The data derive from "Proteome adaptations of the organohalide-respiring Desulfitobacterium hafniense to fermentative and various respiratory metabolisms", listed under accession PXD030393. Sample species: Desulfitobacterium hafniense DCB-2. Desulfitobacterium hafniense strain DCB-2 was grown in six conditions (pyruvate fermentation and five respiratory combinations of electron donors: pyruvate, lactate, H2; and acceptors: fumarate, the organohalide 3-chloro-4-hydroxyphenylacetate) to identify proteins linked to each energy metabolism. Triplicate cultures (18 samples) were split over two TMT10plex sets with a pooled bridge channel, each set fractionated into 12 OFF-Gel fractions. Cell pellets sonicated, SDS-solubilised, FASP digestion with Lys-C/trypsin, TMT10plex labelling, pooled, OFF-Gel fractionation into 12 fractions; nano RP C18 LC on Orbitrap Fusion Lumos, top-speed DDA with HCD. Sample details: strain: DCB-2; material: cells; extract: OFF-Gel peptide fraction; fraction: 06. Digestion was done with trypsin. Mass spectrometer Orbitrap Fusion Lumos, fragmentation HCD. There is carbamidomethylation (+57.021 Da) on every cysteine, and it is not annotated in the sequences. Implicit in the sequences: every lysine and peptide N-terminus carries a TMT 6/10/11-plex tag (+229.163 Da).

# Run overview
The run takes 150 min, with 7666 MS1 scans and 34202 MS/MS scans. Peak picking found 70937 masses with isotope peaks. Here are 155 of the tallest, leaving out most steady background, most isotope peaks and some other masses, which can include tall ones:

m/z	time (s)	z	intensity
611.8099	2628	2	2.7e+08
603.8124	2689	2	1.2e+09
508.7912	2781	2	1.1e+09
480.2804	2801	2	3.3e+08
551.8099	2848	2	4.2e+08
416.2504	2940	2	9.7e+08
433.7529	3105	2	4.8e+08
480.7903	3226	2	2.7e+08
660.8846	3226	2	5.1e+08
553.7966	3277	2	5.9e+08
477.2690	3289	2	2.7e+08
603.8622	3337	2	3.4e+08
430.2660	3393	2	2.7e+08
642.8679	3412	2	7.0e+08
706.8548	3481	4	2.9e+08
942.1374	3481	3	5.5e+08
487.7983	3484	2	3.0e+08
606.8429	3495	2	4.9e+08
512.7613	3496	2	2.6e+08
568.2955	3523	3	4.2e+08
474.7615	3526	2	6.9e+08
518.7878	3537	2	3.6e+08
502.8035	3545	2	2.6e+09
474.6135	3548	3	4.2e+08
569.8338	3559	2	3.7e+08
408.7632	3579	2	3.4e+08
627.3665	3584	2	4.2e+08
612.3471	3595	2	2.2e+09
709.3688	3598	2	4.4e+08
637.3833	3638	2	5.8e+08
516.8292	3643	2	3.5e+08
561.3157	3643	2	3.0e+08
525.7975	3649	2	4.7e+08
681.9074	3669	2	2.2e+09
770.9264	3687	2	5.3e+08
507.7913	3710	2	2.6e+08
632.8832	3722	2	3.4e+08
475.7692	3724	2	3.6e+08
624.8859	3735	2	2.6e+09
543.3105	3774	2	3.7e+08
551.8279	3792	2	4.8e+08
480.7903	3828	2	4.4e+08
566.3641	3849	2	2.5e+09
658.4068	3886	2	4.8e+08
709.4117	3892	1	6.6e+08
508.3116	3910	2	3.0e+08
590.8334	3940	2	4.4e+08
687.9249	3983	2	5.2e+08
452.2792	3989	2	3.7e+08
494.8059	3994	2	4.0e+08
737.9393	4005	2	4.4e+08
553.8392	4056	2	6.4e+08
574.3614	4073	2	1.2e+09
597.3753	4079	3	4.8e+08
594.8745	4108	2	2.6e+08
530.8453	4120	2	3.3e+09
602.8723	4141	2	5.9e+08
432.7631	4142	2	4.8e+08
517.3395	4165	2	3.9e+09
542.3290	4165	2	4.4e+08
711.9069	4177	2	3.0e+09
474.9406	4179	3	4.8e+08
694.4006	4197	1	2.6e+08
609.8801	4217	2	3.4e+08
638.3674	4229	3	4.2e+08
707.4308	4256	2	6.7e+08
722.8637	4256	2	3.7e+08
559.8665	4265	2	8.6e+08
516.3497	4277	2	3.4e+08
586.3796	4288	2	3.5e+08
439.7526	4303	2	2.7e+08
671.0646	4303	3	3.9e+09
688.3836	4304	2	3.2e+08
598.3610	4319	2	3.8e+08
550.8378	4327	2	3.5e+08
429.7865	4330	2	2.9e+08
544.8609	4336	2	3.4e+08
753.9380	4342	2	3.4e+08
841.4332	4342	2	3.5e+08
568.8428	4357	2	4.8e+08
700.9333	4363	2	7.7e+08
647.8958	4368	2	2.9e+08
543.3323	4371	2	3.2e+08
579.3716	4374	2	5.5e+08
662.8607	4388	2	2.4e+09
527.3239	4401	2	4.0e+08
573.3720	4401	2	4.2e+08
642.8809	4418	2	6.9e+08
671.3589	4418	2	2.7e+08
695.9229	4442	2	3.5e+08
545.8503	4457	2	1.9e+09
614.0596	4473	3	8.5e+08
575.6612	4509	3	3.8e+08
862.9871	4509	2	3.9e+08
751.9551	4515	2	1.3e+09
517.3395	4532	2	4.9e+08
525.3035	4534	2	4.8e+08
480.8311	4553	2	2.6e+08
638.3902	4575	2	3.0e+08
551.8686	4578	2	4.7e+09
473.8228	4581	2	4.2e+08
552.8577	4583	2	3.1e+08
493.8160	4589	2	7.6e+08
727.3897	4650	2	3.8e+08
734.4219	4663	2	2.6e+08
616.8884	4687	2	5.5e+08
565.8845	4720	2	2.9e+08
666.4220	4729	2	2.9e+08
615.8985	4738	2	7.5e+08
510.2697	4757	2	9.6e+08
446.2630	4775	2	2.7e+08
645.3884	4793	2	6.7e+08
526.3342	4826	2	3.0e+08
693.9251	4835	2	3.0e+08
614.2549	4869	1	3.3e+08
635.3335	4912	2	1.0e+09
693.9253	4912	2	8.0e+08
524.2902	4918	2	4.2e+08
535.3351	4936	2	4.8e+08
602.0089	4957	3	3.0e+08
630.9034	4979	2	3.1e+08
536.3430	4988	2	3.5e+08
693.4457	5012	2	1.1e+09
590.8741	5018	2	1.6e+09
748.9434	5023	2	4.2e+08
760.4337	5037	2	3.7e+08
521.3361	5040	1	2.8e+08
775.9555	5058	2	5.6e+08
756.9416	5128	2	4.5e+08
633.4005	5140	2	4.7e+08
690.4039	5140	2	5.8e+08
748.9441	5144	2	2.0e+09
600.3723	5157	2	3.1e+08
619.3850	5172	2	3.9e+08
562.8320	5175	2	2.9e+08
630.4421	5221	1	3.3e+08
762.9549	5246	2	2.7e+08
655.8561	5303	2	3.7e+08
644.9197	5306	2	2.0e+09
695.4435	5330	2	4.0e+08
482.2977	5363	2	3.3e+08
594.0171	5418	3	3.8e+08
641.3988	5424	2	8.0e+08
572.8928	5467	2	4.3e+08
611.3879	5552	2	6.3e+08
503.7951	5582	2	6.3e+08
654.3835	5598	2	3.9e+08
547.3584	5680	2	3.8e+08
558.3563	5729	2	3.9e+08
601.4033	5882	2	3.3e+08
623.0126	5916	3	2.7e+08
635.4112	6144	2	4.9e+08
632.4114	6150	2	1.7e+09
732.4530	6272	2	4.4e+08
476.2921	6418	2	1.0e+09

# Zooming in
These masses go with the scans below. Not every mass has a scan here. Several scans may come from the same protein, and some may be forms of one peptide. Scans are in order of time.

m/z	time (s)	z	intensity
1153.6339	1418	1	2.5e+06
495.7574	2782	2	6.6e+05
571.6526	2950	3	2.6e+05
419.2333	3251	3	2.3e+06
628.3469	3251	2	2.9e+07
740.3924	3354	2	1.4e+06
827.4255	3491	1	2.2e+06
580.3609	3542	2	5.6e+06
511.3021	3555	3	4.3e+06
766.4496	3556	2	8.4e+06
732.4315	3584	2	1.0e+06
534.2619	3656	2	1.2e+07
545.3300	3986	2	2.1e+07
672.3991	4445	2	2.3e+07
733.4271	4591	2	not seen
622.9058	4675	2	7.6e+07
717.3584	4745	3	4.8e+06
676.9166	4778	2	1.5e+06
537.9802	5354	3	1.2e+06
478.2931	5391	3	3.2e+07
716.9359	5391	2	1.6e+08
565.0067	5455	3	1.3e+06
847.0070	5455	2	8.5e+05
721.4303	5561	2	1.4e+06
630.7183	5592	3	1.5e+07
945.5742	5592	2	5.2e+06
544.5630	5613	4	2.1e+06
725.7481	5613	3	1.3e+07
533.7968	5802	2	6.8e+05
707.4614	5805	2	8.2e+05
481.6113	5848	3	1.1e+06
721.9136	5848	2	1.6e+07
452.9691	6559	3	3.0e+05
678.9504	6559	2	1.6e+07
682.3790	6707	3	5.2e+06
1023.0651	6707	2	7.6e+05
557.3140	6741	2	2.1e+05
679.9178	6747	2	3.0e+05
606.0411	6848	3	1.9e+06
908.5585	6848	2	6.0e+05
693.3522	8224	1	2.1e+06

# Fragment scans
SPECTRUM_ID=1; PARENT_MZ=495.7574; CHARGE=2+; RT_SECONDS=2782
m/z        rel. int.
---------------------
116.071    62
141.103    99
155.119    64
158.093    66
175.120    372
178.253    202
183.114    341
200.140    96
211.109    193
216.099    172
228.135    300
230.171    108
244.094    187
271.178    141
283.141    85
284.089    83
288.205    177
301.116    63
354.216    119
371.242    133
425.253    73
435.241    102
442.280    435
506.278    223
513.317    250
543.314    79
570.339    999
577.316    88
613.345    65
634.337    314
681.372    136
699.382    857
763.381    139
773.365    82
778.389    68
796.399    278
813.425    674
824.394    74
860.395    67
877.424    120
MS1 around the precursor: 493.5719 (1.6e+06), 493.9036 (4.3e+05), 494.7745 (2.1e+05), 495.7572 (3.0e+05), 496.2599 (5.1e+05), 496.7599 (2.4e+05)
Shortlist: unidentified

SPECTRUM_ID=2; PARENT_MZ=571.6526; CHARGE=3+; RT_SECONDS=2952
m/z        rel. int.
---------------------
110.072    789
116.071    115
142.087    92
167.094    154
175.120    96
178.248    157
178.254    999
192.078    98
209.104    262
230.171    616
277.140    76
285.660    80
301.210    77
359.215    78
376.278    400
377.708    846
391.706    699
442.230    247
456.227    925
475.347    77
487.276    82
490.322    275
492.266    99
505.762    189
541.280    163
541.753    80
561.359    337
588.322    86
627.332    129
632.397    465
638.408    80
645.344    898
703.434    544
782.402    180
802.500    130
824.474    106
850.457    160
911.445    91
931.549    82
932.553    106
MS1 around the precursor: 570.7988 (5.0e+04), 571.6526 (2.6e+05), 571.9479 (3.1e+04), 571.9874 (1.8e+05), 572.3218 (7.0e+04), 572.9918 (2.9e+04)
Shortlist:
* EQTGHEVAAANK	very strong, 99%
From: Methyl-accepting chemotaxis sensory transducer (Dhaf_3774, B8FRN0)
Fragment assignments:
110.072,immonium H
230.171,tag ion
359.215,b1
376.278,y1
391.706,b5 2+
456.227,b6 2+
487.276,b2
490.322,y2
505.762,b7 2+
541.280,b8 2+
561.359,y3
588.322,b3
627.332,b4-H2O
632.397,y4
645.344,b4
703.434,y5
782.402,b5
802.500,y6
911.445,b6
931.549,y7

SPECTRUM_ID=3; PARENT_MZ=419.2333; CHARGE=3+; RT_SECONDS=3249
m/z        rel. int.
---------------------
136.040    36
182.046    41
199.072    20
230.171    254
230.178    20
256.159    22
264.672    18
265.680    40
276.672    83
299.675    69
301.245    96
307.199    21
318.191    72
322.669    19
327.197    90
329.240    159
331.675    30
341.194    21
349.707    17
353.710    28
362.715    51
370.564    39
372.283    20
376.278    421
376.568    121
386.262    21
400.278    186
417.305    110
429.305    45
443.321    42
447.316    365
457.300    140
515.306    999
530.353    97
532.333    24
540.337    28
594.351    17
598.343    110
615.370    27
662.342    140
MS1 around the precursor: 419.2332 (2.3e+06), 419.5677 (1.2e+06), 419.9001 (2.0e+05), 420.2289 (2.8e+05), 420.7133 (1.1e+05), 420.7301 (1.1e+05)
Shortlist:
* VADM(ox)M(ox)AK	very strong, 99%
From: nitrite reductase (cytochrome; ammonia-forming) (Dhaf_4234, B8FUH1)
Fragment assignments:
230.171,tag ion
301.245,a1
329.240,b1
372.283,a2
376.278,y1
400.278,b2
429.305,y2-H2O
447.316,y2
515.306,b3
530.353,y3-CH4SO
594.351,y3
598.343,b4-CH4SO
662.342,b4

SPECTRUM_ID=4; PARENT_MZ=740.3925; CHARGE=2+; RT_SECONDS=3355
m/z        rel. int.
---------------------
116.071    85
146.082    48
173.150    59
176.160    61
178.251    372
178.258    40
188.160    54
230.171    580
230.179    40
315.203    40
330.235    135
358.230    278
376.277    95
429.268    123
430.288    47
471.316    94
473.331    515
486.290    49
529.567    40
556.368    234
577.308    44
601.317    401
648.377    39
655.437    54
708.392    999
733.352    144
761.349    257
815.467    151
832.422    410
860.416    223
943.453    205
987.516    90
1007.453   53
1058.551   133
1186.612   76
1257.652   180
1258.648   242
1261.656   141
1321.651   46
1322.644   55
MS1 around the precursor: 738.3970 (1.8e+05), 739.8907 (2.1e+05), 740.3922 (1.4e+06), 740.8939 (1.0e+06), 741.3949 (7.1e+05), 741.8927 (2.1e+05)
Shortlist:
* QAGDCVM(ox)PK	very strong, 99%
From: MOSC domain containing protein (Dhaf_1402, B8FNT3)
Fragment assignments:
230.171,tag ion
330.235,a1
358.230,b1
376.277,y1
429.268,b2
473.331,y2
486.290,b3
556.368,y3-CH4SO
601.317,b4
655.437,y4-CH4SO
708.392,p-CH4SO 2+
733.352,a5
761.349,b5
815.467,y5-CH4SO
832.422,a6
860.416,b6
943.453,b7-CH4SO
987.516,y7-CH4SO
1007.453,b7
1058.551,y8-CH4SO

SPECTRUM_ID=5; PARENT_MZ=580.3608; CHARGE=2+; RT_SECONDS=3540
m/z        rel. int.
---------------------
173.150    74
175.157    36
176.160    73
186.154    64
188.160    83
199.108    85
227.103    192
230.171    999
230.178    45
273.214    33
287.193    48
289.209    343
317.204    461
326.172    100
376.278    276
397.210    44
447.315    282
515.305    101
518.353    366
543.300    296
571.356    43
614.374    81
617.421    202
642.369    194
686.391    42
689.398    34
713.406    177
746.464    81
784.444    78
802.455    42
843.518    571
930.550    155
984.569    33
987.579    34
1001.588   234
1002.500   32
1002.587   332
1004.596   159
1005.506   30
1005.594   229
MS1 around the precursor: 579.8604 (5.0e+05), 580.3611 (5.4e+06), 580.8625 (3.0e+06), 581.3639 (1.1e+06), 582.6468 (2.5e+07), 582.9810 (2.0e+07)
Shortlist:
* SPEVAAK	very strong, 99%
From: Altronate dehydratase (Dhaf_3275, B8G2E3)
Fragment assignments:
199.108,int PE-CO
227.103,int PE
230.171,tag ion
289.209,a1
317.204,b1
326.172,int PEV
376.278,y1
397.210,int PEVA
447.315,y2
515.305,a3
518.353,y3
543.300,b3
571.356,p-H2O 2+
614.374,a4
617.421,y4
642.369,b4
713.406,b5
746.464,y5
784.444,b6
843.518,y6

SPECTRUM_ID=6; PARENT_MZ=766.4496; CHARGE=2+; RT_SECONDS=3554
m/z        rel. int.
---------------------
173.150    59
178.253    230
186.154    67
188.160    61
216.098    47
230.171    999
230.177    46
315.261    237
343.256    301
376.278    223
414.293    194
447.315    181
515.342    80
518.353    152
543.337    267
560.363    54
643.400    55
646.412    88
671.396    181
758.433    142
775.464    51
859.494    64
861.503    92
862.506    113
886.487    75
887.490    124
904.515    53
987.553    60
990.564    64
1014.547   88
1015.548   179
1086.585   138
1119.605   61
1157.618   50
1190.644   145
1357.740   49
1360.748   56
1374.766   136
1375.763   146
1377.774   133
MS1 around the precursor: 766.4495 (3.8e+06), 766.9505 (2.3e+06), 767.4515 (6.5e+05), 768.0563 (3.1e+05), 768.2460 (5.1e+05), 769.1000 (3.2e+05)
Shortlist:
* LAEQSQQAAK	very strong, 99%
From: Methyl-accepting chemotaxis sensory transducer (Dhaf_3774, B8FRN0)
Fragment assignments:
216.098,int QS
230.171,tag ion
315.261,a1
343.256,b1
376.278,y1
414.293,b2
447.315,y2
515.342,a3
518.353,y3
543.337,b3
643.400,a4
646.412,y4
671.396,b4
758.433,b5
861.503,y6
886.487,b6
1014.547,b7

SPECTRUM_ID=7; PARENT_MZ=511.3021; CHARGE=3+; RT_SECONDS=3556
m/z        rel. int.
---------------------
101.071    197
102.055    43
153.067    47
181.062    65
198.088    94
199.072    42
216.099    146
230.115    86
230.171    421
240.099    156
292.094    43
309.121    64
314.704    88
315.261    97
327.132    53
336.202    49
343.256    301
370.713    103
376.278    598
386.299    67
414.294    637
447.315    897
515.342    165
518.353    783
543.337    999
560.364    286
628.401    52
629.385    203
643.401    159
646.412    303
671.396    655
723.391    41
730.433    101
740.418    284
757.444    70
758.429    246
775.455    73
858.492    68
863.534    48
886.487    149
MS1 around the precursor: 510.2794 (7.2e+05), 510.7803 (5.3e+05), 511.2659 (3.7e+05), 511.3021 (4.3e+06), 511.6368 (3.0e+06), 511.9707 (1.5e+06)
The same neutral mass as scan 6, in a different charge state and at about the same time. Recurring here: that scan's b3, b4, b5, b6, y1, y2, y3 and y4.
Shortlist:
* LAEQSQQAAK	very strong, 99%
From: Methyl-accepting chemotaxis sensory transducer (Dhaf_3774, B8FRN0)
Fragment assignments:
101.071,immonium Q
102.055,immonium E
198.088,int QS-H2O
216.099,int QS
230.171,tag ion
315.261,a1
343.256,b1
376.278,y1
386.299,a2
414.294,b2
447.315,y2
515.342,a3
518.353,y3
543.337,b3
628.401,y4-H2O
629.385,y4-NH3
643.401,a4
646.412,y4
671.396,b4
730.433,a5
740.418,b5-H2O
757.444,y5-NH3
758.429,b5
858.492,a6
886.487,b6

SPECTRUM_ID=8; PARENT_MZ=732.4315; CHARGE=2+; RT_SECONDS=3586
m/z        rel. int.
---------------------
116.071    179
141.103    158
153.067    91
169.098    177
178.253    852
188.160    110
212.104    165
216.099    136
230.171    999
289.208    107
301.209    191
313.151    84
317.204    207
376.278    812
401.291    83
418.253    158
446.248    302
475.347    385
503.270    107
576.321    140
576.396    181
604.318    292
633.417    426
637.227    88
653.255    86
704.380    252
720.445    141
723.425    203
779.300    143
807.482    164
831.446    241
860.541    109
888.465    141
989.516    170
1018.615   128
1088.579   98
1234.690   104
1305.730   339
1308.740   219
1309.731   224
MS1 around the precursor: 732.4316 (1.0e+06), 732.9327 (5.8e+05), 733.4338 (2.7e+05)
Shortlist:
* SEGTQVGTVK	very strong, 99%
From: PRC-barrel domain-containing protein (Dhaf_3061, B8G023)
Fragment assignments:
230.171,tag ion
289.208,a1
317.204,b1
376.278,y1
418.253,a2
446.248,b2
475.347,y2
503.270,b3
576.321,a4
576.396,y3
604.318,b4
633.417,y4
723.425,p-H2O 2+
831.446,b6
860.541,y6
888.465,b7
989.516,b8
1018.615,y8
1088.579,b9

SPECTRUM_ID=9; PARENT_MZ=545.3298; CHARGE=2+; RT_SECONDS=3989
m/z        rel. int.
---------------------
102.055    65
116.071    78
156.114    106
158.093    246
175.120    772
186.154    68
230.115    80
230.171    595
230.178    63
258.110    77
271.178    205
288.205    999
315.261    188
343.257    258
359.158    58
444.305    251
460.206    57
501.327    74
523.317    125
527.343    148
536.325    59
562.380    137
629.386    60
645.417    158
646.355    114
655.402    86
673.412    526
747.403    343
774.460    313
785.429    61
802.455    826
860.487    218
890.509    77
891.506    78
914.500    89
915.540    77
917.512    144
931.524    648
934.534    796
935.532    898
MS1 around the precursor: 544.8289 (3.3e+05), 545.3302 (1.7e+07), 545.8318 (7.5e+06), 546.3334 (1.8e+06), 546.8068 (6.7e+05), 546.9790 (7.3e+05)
Shortlist:
* LTTQELR	moderate, 70%
From: nitrite reductase (cytochrome; ammonia-forming) (Dhaf_4234, B8FUH1), if the peptide is right
Fragment assignments:
102.055,immonium E
158.093,y1-NH3
175.120,y1
230.115,int TQ
230.171,tag ion
258.110,int QE
271.178,y2-NH3
288.205,y2
315.261,a1
343.257,b1
359.158,int TQE
444.305,b2
460.206,int TTQE
527.343,b3-H2O
536.325,p-H2O 2+
645.417,a4
646.355,y5
655.402,b4-H2O
673.412,b4
747.403,y6
774.460,a5
785.429,b5-NH3
802.455,b5
915.540,b6

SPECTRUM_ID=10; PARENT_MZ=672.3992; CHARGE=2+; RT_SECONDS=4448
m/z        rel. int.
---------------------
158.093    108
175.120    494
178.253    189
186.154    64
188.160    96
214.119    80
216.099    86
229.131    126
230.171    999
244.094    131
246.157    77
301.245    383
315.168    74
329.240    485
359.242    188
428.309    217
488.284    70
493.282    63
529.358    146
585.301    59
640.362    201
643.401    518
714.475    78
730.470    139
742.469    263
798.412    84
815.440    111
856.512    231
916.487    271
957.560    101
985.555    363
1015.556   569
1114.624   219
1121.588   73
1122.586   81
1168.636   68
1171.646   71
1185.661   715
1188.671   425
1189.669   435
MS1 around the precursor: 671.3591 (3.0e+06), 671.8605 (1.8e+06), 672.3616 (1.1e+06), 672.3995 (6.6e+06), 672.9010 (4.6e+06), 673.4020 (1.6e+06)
Shortlist:
* VVTNVNEIAR	very strong, 99%
From: Methyl-accepting chemotaxis sensory transducer (Dhaf_1610, B8FPD3)
Fragment assignments:
158.093,y1-NH3
175.120,y1
214.119,int NV
216.099,int TN
229.131,y2-NH3
230.171,tag ion
244.094,int NE
246.157,y2
301.245,a1
315.168,int VTN
329.240,b1
359.242,y3
428.309,b2
488.284,y4
529.358,b3
585.301,y5-NH3
643.401,b4
714.475,a5
742.469,b5
798.412,y7-NH3
815.440,y7
856.512,b6
916.487,y8
957.560,a7
985.555,b7
1015.556,y9

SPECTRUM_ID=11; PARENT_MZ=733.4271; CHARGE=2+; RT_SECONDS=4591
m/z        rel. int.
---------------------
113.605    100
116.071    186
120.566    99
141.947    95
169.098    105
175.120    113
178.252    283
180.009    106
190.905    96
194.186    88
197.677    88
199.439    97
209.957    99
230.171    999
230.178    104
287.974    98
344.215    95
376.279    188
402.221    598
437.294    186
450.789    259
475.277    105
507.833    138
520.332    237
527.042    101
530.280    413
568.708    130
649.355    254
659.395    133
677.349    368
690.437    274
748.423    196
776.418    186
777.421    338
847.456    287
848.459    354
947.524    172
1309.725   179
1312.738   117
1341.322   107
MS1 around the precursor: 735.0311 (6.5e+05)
Shortlist:
* GDQFVAVGSK	very strong, 99%
From: Putative cell wall binding repeat 2-containing protein (Dhaf_2312, B8FTA9)
Fragment assignments:
230.171,tag ion
376.279,y1
402.221,b2
520.332,y3
530.280,b3
649.355,a4
677.349,b4
690.437,y5
748.423,a5
776.418,b5
847.456,b6

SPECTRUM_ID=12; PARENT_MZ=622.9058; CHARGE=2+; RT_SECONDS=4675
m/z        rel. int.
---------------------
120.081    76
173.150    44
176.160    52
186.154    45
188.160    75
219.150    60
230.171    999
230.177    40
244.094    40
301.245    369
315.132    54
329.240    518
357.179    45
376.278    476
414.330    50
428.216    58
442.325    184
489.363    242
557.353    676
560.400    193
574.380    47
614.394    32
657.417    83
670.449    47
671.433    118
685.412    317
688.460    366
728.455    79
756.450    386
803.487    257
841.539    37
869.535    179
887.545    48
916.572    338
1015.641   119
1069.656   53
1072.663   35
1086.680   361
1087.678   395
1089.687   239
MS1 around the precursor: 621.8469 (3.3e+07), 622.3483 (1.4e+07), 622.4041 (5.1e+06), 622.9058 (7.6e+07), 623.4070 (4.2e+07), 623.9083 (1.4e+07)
Shortlist:
* VIDQAIK	very strong, 99%
From: Methyl-accepting chemotaxis sensory transducer (Dhaf_1610, B8FPD3)
Fragment assignments:
230.171,tag ion
244.094,int DQ
301.245,a1
315.132,int DQA
329.240,b1
357.179,int IDQ
376.278,y1
414.330,a2
428.216,int IDQA
442.325,b2
489.363,y2
557.353,b3
560.400,y3
614.394,p-NH3 2+
657.417,a4
670.449,y4-H2O
671.433,y4-NH3
685.412,b4
688.460,y4
728.455,a5
756.450,b5
803.487,y5
841.539,a6
869.535,b6
916.572,y6

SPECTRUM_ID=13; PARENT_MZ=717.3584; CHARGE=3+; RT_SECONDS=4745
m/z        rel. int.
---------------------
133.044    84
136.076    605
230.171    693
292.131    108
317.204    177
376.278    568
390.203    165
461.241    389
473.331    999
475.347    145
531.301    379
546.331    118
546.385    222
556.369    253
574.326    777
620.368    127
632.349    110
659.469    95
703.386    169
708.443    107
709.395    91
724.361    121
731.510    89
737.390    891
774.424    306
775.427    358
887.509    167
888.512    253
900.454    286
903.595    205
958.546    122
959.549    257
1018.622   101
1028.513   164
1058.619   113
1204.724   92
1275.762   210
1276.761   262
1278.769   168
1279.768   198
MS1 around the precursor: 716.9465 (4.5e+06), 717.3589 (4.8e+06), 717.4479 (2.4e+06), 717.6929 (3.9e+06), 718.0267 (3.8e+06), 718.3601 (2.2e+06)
Compared with scan 4, this peptide measures about 670.28 Da heavier. Recurring here: that scan's y1 and y2. Shifted by that mass: scan 4's b1 to 1028.513 (b6 here).
Shortlist:
* CAIYYQAGDCVM(ox)PK	very strong, 99%
From: MOSC domain containing protein (Dhaf_1402, B8FNT3)
Fragment assignments:
133.044,immonium C(cam)
136.076,immonium Y
230.171,tag ion
292.131,int YQ
376.278,y1
390.203,b1
461.241,b2
473.331,y2
546.331,a3
556.369,y3-CH4SO
574.326,b3
620.368,y3
709.395,a4
737.390,b4
900.454,b5
1028.513,b6
Another precursor seems to contribute: SVDTAAIAVK [z=2] - y2 475.347, b3 531.301, y3 546.385, b4 632.349, y4 659.469, b5 703.386, b6 774.424, b7 887.509, b8 958.546

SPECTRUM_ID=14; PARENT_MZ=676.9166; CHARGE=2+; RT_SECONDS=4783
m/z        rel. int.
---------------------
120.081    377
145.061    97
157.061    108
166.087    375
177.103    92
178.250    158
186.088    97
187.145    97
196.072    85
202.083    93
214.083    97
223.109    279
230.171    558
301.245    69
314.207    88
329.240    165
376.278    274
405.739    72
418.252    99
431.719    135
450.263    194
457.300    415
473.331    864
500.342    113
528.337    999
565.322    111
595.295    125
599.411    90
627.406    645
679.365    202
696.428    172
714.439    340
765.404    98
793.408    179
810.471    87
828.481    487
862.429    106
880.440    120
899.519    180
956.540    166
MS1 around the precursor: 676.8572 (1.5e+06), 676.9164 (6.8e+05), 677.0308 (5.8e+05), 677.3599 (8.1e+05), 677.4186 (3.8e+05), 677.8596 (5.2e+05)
Shortlist:
* YSDAVIVK	strong, 90%
From: Putative cell wall binding repeat 2-containing protein (Dhaf_2312, B8FTA9)
Fragment assignments:
230.171,tag ion
376.278,y1
595.295,b3
765.404,b5

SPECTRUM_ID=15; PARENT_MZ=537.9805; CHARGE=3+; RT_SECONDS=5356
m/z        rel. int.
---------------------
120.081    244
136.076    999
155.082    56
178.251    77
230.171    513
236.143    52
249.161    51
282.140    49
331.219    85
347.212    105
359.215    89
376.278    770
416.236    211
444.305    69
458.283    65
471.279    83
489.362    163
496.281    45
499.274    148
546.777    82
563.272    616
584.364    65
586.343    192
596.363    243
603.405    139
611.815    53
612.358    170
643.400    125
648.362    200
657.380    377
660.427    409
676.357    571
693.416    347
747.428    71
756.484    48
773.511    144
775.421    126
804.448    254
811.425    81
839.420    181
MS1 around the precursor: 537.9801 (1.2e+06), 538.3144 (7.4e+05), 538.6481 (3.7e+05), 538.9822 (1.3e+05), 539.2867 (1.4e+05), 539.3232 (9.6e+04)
Shortlist:
* EGM(ox)LYLGNIK	very strong, 99%
From: Uncharacterized protein (Dhaf_2778, B8FX83)
Fragment assignments:
136.076,immonium Y
230.171,tag ion
331.219,a1
359.215,b1
376.278,y1
416.236,b2
489.362,y2
499.274,b3-CH4SO
563.272,b3
603.405,y3
612.358,b4-CH4SO
643.400,y4-NH3
648.362,a4
660.427,y4
676.357,b4
756.484,y5-NH3
773.511,y5
775.421,b5-CH4SO
811.425,a5
839.420,b5

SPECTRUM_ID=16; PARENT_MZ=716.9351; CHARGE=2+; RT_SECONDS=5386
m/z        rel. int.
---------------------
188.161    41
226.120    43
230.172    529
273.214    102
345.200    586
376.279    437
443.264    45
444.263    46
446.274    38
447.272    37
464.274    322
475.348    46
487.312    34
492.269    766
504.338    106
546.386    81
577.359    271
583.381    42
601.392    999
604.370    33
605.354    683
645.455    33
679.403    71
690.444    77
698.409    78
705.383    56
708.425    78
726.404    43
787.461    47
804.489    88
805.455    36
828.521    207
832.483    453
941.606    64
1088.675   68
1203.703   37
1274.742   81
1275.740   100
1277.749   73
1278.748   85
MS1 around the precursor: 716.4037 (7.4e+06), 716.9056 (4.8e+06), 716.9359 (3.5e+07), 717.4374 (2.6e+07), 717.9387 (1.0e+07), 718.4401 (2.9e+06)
Shortlist:
* DFILNPQK	very strong, 99%
From: PRC-barrel domain-containing protein (Dhaf_3061, B8G023)
Fragment assignments:
226.120,int PQ
230.172,tag ion
345.200,b1
376.279,y1
464.274,a2
487.312,y2-NH3
492.269,b2
504.338,y2
577.359,a3
583.381,y3-H2O
601.392,y3
605.354,b3
698.409,y4-NH3
708.425,p-NH3 2+
804.489,a5
828.521,y5
832.483,b5
941.606,y6
1088.675,y7

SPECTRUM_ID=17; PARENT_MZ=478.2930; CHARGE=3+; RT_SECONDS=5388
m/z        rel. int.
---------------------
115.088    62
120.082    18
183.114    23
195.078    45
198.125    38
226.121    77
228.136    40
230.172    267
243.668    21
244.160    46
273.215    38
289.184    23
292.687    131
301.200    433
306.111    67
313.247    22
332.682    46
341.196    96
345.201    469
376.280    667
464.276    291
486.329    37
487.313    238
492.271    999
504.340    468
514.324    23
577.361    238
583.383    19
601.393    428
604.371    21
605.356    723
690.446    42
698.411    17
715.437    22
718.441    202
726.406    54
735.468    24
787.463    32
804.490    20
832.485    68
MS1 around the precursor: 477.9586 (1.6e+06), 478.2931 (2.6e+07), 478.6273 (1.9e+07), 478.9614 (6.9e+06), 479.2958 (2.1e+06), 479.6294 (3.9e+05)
Same neutral mass as scan 16, at another charge and at about the same time. The peaks in common include that scan's b1, b2, b3, b5, y1, y2 and y3.
Shortlist:
* DFILNPQK	very strong, 99%
From: PRC-barrel domain-containing protein (Dhaf_3061, B8G023)
Fragment assignments:
120.082,immonium F
198.125,int PQ-CO
226.121,int PQ
228.136,int LN
230.172,tag ion
244.160,y2-NH3 2+
292.687,y3-NH3 2+
301.200,y3 2+
345.201,b1
376.280,y1
464.276,a2
486.329,y2-H2O
487.313,y2-NH3
492.271,b2
504.340,y2
577.361,a3
583.383,y3-H2O
601.393,y3
605.356,b3
690.446,a4
698.411,y4-NH3
715.437,y4
718.441,b4
804.490,a5
832.485,b5

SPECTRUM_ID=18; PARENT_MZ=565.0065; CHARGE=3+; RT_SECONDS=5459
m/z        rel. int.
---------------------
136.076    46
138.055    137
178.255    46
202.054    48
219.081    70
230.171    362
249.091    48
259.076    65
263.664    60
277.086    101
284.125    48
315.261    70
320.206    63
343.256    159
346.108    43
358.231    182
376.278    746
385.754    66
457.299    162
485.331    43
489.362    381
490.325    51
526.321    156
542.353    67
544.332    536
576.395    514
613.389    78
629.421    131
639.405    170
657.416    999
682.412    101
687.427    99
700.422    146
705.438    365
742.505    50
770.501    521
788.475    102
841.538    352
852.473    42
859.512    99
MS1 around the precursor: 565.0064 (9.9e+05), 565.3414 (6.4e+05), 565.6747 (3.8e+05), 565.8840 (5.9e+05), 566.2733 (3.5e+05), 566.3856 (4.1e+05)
Shortlist:
* QVSLLAM(ox)ESIK	very strong, 99%
From: MOSC domain containing protein (Dhaf_1402, B8FNT3)
Fragment assignments:
219.081,int AM(ox)
230.171,tag ion
249.091,int M(ox)E-CO
259.076,int M(ox)E-H2O
277.086,int M(ox)E
358.231,b1
376.278,y1
457.299,b2
489.362,y2
526.321,b3-H2O
544.332,b3
576.395,y3
629.421,a4
639.405,b4-H2O
657.416,b4
687.427,y4-H2O
705.438,y4
742.505,a5
770.501,b5
788.475,y5-CH4SO
841.538,b6
852.473,y5
859.512,y6-CH4SO

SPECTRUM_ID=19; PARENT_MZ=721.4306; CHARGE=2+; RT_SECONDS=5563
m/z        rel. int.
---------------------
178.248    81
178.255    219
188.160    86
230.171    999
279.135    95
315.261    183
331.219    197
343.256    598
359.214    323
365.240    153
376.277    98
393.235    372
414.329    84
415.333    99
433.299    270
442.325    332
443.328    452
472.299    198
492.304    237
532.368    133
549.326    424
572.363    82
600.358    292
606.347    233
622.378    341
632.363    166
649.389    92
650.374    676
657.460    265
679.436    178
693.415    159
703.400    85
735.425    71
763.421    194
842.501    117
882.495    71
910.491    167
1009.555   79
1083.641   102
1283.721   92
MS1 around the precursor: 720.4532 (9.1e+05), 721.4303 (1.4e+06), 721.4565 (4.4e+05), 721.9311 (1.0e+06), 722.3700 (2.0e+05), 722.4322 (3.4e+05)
Shortlist:
* Q(deam)LQYFVGK	very strong, 99%
From: PRC-barrel domain-containing protein (Dhaf_3061, B8G023)
Fragment assignments:
230.171,tag ion
331.219,a1
359.214,b1
376.277,y1
433.299,y2
472.299,b2
532.368,y3
572.363,a3
600.358,b3
679.436,y4
735.425,a4
763.421,b4
842.501,y5
882.495,a5
910.491,b5
1009.555,b6
1083.641,y7

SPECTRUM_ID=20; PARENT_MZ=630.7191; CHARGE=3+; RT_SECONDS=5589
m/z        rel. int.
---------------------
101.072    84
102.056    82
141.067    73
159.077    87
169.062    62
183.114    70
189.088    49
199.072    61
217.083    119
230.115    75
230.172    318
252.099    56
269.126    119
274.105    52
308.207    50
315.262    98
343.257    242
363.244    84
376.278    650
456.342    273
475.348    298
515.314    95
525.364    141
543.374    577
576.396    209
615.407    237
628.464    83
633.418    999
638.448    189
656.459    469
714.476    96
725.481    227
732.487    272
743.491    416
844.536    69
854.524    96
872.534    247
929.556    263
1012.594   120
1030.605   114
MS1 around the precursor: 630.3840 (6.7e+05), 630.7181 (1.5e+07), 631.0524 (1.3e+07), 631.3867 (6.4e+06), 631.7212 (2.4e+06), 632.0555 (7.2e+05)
Against scan 8, this peptide measures about 426.29 Da heavier. The peaks in common include that scan's y1, y2, y3 and y4. Shifted by that mass: scan 8's b1 to 743.491 (b5 here), b2 to 872.534 (b6 here), b3 to 929.556 (b7 here), b4 to 1030.605 (b8 here).
Shortlist:
* IISISEGTQVGTVK	very strong, 99%
From: PRC-barrel domain-containing protein (Dhaf_3061, B8G023)
Fragment assignments:
101.072,immonium Q
102.056,immonium E
141.067,int GT-H2O
159.077,int GT
189.088,int SE-CO
199.072,int SE-H2O
217.083,int SE
230.115,int TQ
230.172,tag ion
274.105,int SEG
308.207,y4-H2O 2+
315.262,a1
343.257,b1
376.278,y1
456.342,b2
475.348,y2
525.364,b3-H2O
543.374,b3
576.396,y3
615.407,y4-H2O
628.464,a4
633.418,y4
638.448,b4-H2O
656.459,b4
714.476,y5-H2O
725.481,b5-H2O
732.487,y5
743.491,b5
844.536,a6
854.524,b6-H2O
872.534,b6
929.556,b7
1012.594,b8-H2O
1030.605,b8

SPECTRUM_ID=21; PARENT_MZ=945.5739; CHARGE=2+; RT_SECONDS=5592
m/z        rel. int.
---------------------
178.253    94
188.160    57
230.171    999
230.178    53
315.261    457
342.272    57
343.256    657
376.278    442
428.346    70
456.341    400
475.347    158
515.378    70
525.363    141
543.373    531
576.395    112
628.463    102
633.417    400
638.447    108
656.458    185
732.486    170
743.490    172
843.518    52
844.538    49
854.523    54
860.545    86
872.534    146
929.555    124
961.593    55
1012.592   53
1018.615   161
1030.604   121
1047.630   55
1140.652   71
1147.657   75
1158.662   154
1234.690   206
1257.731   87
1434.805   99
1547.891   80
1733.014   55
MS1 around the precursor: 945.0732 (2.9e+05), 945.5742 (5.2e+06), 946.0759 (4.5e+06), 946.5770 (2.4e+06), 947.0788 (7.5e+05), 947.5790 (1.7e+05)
The same neutral mass as scan 20, at another charge and at about the same time. The peaks in common include scan 20's b6, b7, b8, y1, y2, y3, y4 and y5.
Shortlist:
* IISISEGTQVGTVK	very strong, 99%
From: PRC-barrel domain-containing protein (Dhaf_3061, B8G023)
Fragment assignments:
230.171,tag ion
315.261,a1
343.256,b1
376.278,y1
428.346,a2
456.341,b2
475.347,y2
515.378,a3
525.363,b3-H2O
543.373,b3
576.395,y3
628.463,a4
633.417,y4
638.447,b4-H2O
656.458,b4
732.486,y5
743.490,b5
843.518,y6-NH3
844.538,a6
854.523,b6-H2O
860.545,y6
872.534,b6
929.555,b7
961.593,y7
1012.592,b8-H2O
1018.615,y8
1030.604,b8
1140.652,b9-H2O
1147.657,y9
1158.662,b9
1234.690,y10
1257.731,b10
1434.805,y12
1547.891,y13

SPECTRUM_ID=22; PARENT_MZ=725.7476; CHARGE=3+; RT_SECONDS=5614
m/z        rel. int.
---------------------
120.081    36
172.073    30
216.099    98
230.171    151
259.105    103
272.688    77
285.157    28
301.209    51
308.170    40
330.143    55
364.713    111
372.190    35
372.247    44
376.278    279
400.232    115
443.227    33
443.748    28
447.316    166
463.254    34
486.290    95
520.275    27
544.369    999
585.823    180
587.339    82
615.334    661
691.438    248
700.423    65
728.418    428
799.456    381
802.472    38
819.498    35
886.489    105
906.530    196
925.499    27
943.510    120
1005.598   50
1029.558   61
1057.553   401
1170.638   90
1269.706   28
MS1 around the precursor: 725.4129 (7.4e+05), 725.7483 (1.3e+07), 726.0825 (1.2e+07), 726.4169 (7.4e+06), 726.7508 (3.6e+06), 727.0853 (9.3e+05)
Shortlist:
* AANEIASGNLVSQFPAK	very strong, 99%
From: Methyl-accepting chemotaxis sensory transducer (Dhaf_3774, B8FRN0)
Fragment assignments:
120.081,immonium F
172.073,int GN
216.099,int SQ
230.171,tag ion
259.105,int SGN
272.688,y3 2+
285.157,int GNL
301.209,b1
330.143,int ASGN
372.190,int SGNL
372.247,b2
376.278,y1
447.316,y2
486.290,b3
544.369,y3
587.339,a4
615.334,b4
691.438,y4
700.423,a5
728.418,b5
799.456,b6
802.472,y5-NH3
819.498,y5
886.489,b7
906.530,y6
925.499,b8-H2O
943.510,b8
1005.598,y7
1029.558,a9
1057.553,b9
1170.638,b10
1269.706,b11

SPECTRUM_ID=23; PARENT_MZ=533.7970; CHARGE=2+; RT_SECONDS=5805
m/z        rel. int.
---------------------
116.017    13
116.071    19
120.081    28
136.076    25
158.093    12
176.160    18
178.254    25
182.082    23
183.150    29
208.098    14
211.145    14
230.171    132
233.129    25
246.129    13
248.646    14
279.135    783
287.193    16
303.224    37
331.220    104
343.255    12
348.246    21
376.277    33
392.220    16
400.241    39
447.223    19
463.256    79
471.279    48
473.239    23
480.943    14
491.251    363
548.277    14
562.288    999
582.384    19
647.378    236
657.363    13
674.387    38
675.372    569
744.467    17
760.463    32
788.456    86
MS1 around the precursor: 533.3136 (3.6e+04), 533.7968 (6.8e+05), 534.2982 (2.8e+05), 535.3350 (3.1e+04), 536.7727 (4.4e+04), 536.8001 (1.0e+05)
Shortlist:
* TCAILPY	very strong, 99%
From: Gamma-glutamyl phosphate reductase (proA, B8FUB6)
Fragment assignments:
136.076,immonium Y
182.082,y1
183.150,int LP-CO
211.145,int LP
230.171,tag ion
279.135,y2
303.224,a1
331.220,b1
392.220,y3
463.256,a2
473.239,b2-H2O
491.251,b2
562.288,b3
647.378,a4
657.363,b4-H2O
675.372,b4
760.463,a5
788.456,b5

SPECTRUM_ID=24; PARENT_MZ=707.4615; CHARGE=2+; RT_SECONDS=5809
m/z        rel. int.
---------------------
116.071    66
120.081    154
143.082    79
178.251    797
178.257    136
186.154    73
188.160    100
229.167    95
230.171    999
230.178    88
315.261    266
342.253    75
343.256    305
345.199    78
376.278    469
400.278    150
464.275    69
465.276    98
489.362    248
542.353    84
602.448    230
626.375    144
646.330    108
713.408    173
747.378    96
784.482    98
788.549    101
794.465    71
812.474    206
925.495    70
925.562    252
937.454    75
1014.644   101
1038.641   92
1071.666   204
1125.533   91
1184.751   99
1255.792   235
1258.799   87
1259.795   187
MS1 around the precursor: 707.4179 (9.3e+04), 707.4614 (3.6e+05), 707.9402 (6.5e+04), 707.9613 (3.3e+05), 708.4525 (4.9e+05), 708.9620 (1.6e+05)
Shortlist:
* LGPESVLIK	very strong, 99%
From: Hydroxymethylpyrimidine/phosphomethylpyrimidine kinase (Dhaf_2522, B8FUD6)
Fragment assignments:
230.171,tag ion
315.261,a1
343.256,b1
376.278,y1
400.278,b2
489.362,y2
602.448,y3
626.375,b4
713.408,b5
784.482,a6
788.549,y5
794.465,b6-H2O
812.474,b6
925.562,b7
1014.644,y7
1038.641,b8
1071.666,y8

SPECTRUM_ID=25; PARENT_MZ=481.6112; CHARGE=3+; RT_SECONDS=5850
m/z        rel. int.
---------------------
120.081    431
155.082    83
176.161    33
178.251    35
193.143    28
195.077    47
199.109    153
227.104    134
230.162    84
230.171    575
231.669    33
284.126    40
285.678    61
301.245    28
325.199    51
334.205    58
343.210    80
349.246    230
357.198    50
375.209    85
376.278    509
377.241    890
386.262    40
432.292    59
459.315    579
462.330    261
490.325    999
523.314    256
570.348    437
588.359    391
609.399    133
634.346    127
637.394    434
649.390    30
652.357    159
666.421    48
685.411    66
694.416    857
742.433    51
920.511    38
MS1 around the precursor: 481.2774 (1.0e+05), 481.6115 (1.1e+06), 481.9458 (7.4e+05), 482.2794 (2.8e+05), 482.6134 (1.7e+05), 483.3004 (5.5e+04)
Shortlist:
* FIFGPEM(ox)K	very strong, 99%
From: Glutamine--scyllo-inositol transaminase (Dhaf_4493, B8FWJ6)
Fragment assignments:
120.081,immonium F
155.082,int GP
199.109,int PE-CO
227.104,int PE
230.171,tag ion
284.126,int GPE
343.210,y4-CH4SO 2+
349.246,a1
375.209,y4 2+
376.278,y1
377.241,b1
459.315,y2-CH4SO
462.330,a2
490.325,b2
523.314,y2
588.359,y3-CH4SO
609.399,a3
634.346,y3-H2O
637.394,b3
652.357,y3
666.421,a4
685.411,y4-CH4SO
694.416,b4
742.433,y5-CH4SO
920.511,b6

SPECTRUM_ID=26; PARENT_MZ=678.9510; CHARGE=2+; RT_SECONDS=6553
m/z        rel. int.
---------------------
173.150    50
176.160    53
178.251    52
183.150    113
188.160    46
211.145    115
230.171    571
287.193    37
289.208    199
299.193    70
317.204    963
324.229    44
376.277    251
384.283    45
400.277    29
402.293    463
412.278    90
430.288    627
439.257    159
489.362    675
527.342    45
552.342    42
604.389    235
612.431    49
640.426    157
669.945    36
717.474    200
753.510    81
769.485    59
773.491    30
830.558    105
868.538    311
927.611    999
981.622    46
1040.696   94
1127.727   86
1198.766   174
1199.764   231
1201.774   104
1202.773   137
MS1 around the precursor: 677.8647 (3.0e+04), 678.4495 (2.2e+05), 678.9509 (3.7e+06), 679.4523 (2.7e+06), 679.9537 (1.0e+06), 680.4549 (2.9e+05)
Shortlist:
* SIPLLDLK	very strong, 99%
From: Glutamine--scyllo-inositol transaminase (Dhaf_4493, B8FWJ6)
Fragment assignments:
183.150,int IP-CO
211.145,int IP
230.171,tag ion
289.208,a1
317.204,b1
324.229,int IPL
376.277,y1
402.293,a2
412.278,b2-H2O
430.288,b2
439.257,int PLLD
489.362,y2
527.342,b3
552.342,int PLLDL
604.389,y3
612.431,a4
640.426,b4
669.945,p-H2O 2+
717.474,y4
753.510,b5
830.558,y5
868.538,b6
927.611,y6
981.622,b7
1040.696,y7

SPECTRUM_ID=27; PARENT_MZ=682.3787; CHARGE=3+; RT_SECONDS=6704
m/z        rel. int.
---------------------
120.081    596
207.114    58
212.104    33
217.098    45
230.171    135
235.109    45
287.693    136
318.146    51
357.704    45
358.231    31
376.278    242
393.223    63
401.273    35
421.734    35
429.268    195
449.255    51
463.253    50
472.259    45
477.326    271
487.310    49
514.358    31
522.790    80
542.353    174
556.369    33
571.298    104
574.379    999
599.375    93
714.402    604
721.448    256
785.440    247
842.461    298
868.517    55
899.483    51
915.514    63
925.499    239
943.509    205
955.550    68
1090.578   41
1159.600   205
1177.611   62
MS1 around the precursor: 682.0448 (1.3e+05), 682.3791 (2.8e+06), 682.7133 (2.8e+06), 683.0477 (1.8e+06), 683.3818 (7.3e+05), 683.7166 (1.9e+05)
Shortlist:
* AGALGDAGTFSFFPTK	very strong, 99%
From: Glutamine--scyllo-inositol transaminase (Dhaf_4493, B8FWJ6)
Fragment assignments:
120.081,immonium F
207.114,int FS-CO
217.098,int FS-H2O
230.171,tag ion
235.109,int FS
287.693,y3 2+
358.231,b2
376.278,y1
401.273,a3
429.268,b3
477.326,y2
514.358,a4
542.353,b4
556.369,y3-H2O
574.379,y3
599.375,b5
714.402,b6
721.448,y4
785.440,b7
842.461,b8
868.517,y5
915.514,a9
925.499,b9-H2O
943.509,b9
955.550,y6
1090.578,b10
1159.600,b11-H2O
1177.611,b11

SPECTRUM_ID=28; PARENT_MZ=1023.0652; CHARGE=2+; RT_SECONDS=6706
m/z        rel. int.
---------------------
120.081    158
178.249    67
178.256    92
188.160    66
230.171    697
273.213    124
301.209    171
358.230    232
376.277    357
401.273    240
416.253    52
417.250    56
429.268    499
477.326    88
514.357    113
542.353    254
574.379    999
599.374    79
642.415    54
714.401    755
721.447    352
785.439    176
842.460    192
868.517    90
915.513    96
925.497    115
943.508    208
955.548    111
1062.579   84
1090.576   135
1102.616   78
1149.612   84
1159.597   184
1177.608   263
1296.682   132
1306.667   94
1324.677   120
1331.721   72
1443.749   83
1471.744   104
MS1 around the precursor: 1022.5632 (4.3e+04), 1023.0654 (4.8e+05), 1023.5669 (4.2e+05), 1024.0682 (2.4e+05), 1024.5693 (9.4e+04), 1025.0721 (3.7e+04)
Same neutral mass as scan 27, in a different charge state and at about the same time. Shared peaks include that scan's b10, b11, y1, y2, y3, y4, y5 and y6.
Shortlist:
* AGALGDAGTFSFFPTK	very strong, 99%
From: Glutamine--scyllo-inositol transaminase (Dhaf_4493, B8FWJ6)
Fragment assignments:
120.081,immonium F
230.171,tag ion
273.213,a1
301.209,b1
358.230,b2
376.277,y1
401.273,a3
429.268,b3
477.326,y2
514.357,a4
542.353,b4
574.379,y3
599.374,b5
714.401,b6
721.447,y4
785.439,b7
842.460,b8
868.517,y5
915.513,a9
925.497,b9-H2O
943.508,b9
955.548,y6
1062.579,a10
1090.576,b10
1102.616,y7
1149.612,a11
1159.597,b11-H2O
1177.608,b11
1296.682,a12
1306.667,b12-H2O
1324.677,b12
1331.721,y10
1443.749,a13
1471.744,b13

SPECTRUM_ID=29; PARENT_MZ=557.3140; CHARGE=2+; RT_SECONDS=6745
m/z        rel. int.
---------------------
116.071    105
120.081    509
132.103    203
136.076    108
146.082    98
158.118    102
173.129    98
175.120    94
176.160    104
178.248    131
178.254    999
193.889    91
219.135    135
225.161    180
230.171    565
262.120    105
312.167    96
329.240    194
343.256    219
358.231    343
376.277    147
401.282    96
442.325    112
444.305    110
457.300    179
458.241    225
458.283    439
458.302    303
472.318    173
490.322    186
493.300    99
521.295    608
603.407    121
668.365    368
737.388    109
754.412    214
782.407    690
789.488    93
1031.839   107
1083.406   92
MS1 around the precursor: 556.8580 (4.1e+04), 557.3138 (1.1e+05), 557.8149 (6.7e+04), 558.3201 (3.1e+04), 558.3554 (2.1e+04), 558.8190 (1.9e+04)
Shortlist:
* QYFNISL	moderate, 75%
From: Putative transcriptional regulator, ArsR family (Dhaf_1616, B8FPD9), if the peptide is right
Fragment assignments:
120.081,immonium F
132.103,y1
136.076,immonium Y
219.135,y2
230.171,tag ion
358.231,b1
493.300,a2
521.295,b2
668.365,b3
754.412,a4
782.407,b4

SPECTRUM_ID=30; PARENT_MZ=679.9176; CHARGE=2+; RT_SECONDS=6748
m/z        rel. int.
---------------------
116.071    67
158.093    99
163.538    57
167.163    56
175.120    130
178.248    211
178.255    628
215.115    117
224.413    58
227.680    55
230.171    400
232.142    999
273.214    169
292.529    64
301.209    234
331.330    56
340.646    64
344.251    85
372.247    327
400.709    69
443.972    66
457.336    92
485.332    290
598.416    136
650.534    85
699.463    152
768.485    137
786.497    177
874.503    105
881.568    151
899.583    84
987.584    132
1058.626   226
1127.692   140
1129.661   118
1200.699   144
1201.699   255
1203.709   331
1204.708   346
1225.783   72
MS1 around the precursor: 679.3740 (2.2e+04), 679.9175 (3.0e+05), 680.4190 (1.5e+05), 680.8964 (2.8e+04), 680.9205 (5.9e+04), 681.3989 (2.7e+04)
Shortlist:
* AAILTSLLDGR	very strong, 99%
From: Putative transcriptional regulator, ArsR family (Dhaf_1616, B8FPD9)
Fragment assignments:
158.093,y1-NH3
175.120,y1
215.115,y2-NH3
230.171,tag ion
232.142,y2
273.214,a1
301.209,b1
344.251,a2
372.247,b2
457.336,a3
485.332,b3
598.416,b4
699.463,b5
768.485,b6-H2O
786.497,b6
874.503,y8
881.568,b7-H2O
899.583,b7
987.584,y9
1058.626,y10
1127.692,b9

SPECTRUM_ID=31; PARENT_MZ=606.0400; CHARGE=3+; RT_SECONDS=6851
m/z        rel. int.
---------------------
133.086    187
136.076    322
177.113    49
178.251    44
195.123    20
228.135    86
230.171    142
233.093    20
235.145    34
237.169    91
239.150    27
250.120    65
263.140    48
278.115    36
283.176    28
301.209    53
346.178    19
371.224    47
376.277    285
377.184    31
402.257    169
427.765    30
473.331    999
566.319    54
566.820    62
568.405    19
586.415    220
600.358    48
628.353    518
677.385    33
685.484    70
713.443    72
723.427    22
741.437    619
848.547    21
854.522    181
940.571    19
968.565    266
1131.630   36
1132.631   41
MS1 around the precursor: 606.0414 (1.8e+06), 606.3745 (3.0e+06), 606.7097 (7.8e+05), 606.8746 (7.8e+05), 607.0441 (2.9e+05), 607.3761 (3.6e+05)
Shortlist:
* ATPELLNYVLPK	very strong, 99%
From: Riboflavin synthase (Dhaf_2809, B8FXB4)
Fragment assignments:
136.076,immonium Y
228.135,int LN
230.171,tag ion
235.145,int YV-CO
237.169,y2 2+
250.120,int NY-CO
263.140,int YV
278.115,int NY
301.209,b1
376.277,y1
377.184,int NYV
402.257,b2
473.331,y2
568.405,y3-H2O
586.415,y3
600.358,a4
628.353,b4
685.484,y4
713.443,a5
723.427,b5-H2O
741.437,b5
848.547,y5
854.522,b6
940.571,a7
968.565,b7
1131.630,b8
1132.631,b8 isotope

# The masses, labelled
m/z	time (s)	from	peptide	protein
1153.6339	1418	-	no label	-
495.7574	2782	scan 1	no label	-
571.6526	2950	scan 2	EQTGHEVAAANK	Methyl-accepting chemotaxis sensory transducer (B8FRN0)
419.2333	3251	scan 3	VADM(ox)M(ox)AK	nitrite reductase (cytochrome; ammonia-forming) (B8FUH1)
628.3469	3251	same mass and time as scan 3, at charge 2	VADM(ox)M(ox)AK	nitrite reductase (cytochrome; ammonia-forming) (B8FUH1)
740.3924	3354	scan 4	QAGDCVM(ox)PK	MOSC domain containing protein (B8FNT3)
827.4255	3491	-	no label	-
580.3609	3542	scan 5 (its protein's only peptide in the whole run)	SPEVAAK	Altronate dehydratase (B8G2E3) (rests on one peptide)
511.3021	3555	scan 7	LAEQSQQAAK	Methyl-accepting chemotaxis sensory transducer (B8FRN0)
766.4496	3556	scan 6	LAEQSQQAAK	Methyl-accepting chemotaxis sensory transducer (B8FRN0)
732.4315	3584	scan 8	SEGTQVGTVK	PRC-barrel domain-containing protein (B8G023)
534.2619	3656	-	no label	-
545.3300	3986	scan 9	LTTQELR (uncertain)	nitrite reductase (cytochrome; ammonia-forming) (B8FUH1), if the peptide is right
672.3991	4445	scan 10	VVTNVNEIAR	Methyl-accepting chemotaxis sensory transducer (B8FPD3)
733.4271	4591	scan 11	GDQFVAVGSK	Putative cell wall binding repeat 2-containing protein (B8FTA9)
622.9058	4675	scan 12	VIDQAIK	Methyl-accepting chemotaxis sensory transducer (B8FPD3)
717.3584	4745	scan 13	CAIYYQAGDCVM(ox)PK	MOSC domain containing protein (B8FNT3)
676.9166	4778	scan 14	YSDAVIVK	Putative cell wall binding repeat 2-containing protein (B8FTA9)
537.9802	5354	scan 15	EGM(ox)LYLGNIK	Uncharacterized protein (B8FX83)
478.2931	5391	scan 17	DFILNPQK	PRC-barrel domain-containing protein (B8G023)
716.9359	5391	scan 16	DFILNPQK	PRC-barrel domain-containing protein (B8G023)
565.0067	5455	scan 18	QVSLLAM(ox)ESIK	MOSC domain containing protein (B8FNT3)
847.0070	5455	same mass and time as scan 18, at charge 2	QVSLLAM(ox)ESIK	MOSC domain containing protein (B8FNT3)
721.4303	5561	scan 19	Q(deam)LQYFVGK	PRC-barrel domain-containing protein (B8G023)
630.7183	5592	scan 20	IISISEGTQVGTVK	PRC-barrel domain-containing protein (B8G023)
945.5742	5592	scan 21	IISISEGTQVGTVK	PRC-barrel domain-containing protein (B8G023)
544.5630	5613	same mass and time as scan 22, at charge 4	AANEIASGNLVSQFPAK	Methyl-accepting chemotaxis sensory transducer (B8FRN0)
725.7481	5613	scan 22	AANEIASGNLVSQFPAK	Methyl-accepting chemotaxis sensory transducer (B8FRN0)
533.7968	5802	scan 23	TCAILPY	proA
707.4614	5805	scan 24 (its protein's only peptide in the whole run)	LGPESVLIK	Hydroxymethylpyrimidine/phosphomethylpyrimidine kinase (B8FUD6) (rests on one peptide)
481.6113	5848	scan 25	FIFGPEM(ox)K	Glutamine--scyllo-inositol transaminase (B8FWJ6)
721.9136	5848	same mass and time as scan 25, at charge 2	FIFGPEM(ox)K	Glutamine--scyllo-inositol transaminase (B8FWJ6)
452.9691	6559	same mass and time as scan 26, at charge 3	SIPLLDLK	Glutamine--scyllo-inositol transaminase (B8FWJ6)
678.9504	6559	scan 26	SIPLLDLK	Glutamine--scyllo-inositol transaminase (B8FWJ6)
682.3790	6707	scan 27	AGALGDAGTFSFFPTK	Glutamine--scyllo-inositol transaminase (B8FWJ6)
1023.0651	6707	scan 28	AGALGDAGTFSFFPTK	Glutamine--scyllo-inositol transaminase (B8FWJ6)
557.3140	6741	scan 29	QYFNISL (uncertain)	Putative transcriptional regulator, ArsR family (B8FPD9), if the peptide is right
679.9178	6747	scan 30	AAILTSLLDGR	Putative transcriptional regulator, ArsR family (B8FPD9)
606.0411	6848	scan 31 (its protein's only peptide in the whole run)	ATPELLNYVLPK	Riboflavin synthase (B8FXB4) (rests on one peptide)
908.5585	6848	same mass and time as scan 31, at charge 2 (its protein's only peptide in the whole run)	ATPELLNYVLPK	Riboflavin synthase (B8FXB4) (rests on one peptide)
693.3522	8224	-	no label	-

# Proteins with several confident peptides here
- Scans 2, 6, 7 and 22: 3 peptides of Methyl-accepting chemotaxis sensory transducer (Dhaf_3774, B8FRN0). These scans cover residues 172-183, 225-241 and 434-443 of its 574 residues.
- Scans 4, 13 and 18: 3 peptides of MOSC domain containing protein (Dhaf_1402, B8FNT3). These scans cover residues 43-53 and 108-121 of its 144 residues.
- Scans 8, 16, 17, 19, 20 and 21: 4 peptides of PRC-barrel domain-containing protein (Dhaf_3061, B8G023). These scans cover residues 12-33 and 217-224 of its 268 residues.
- Scans 10 and 12: 2 peptides of Methyl-accepting chemotaxis sensory transducer (Dhaf_1610, B8FPD3). These scans cover residues 223-232 and 356-362 of its 572 residues.
- Scans 11 and 14: 2 peptides of Putative cell wall binding repeat 2-containing protein (Dhaf_2312, B8FTA9). These scans cover residues 83-90 and 423-432 of its 769 residues.
- Scans 25, 26, 27 and 28: 3 peptides of Glutamine--scyllo-inositol transaminase (Dhaf_4493, B8FWJ6). These scans cover residues 2-9, 32-39 and 171-186 of its 370 residues.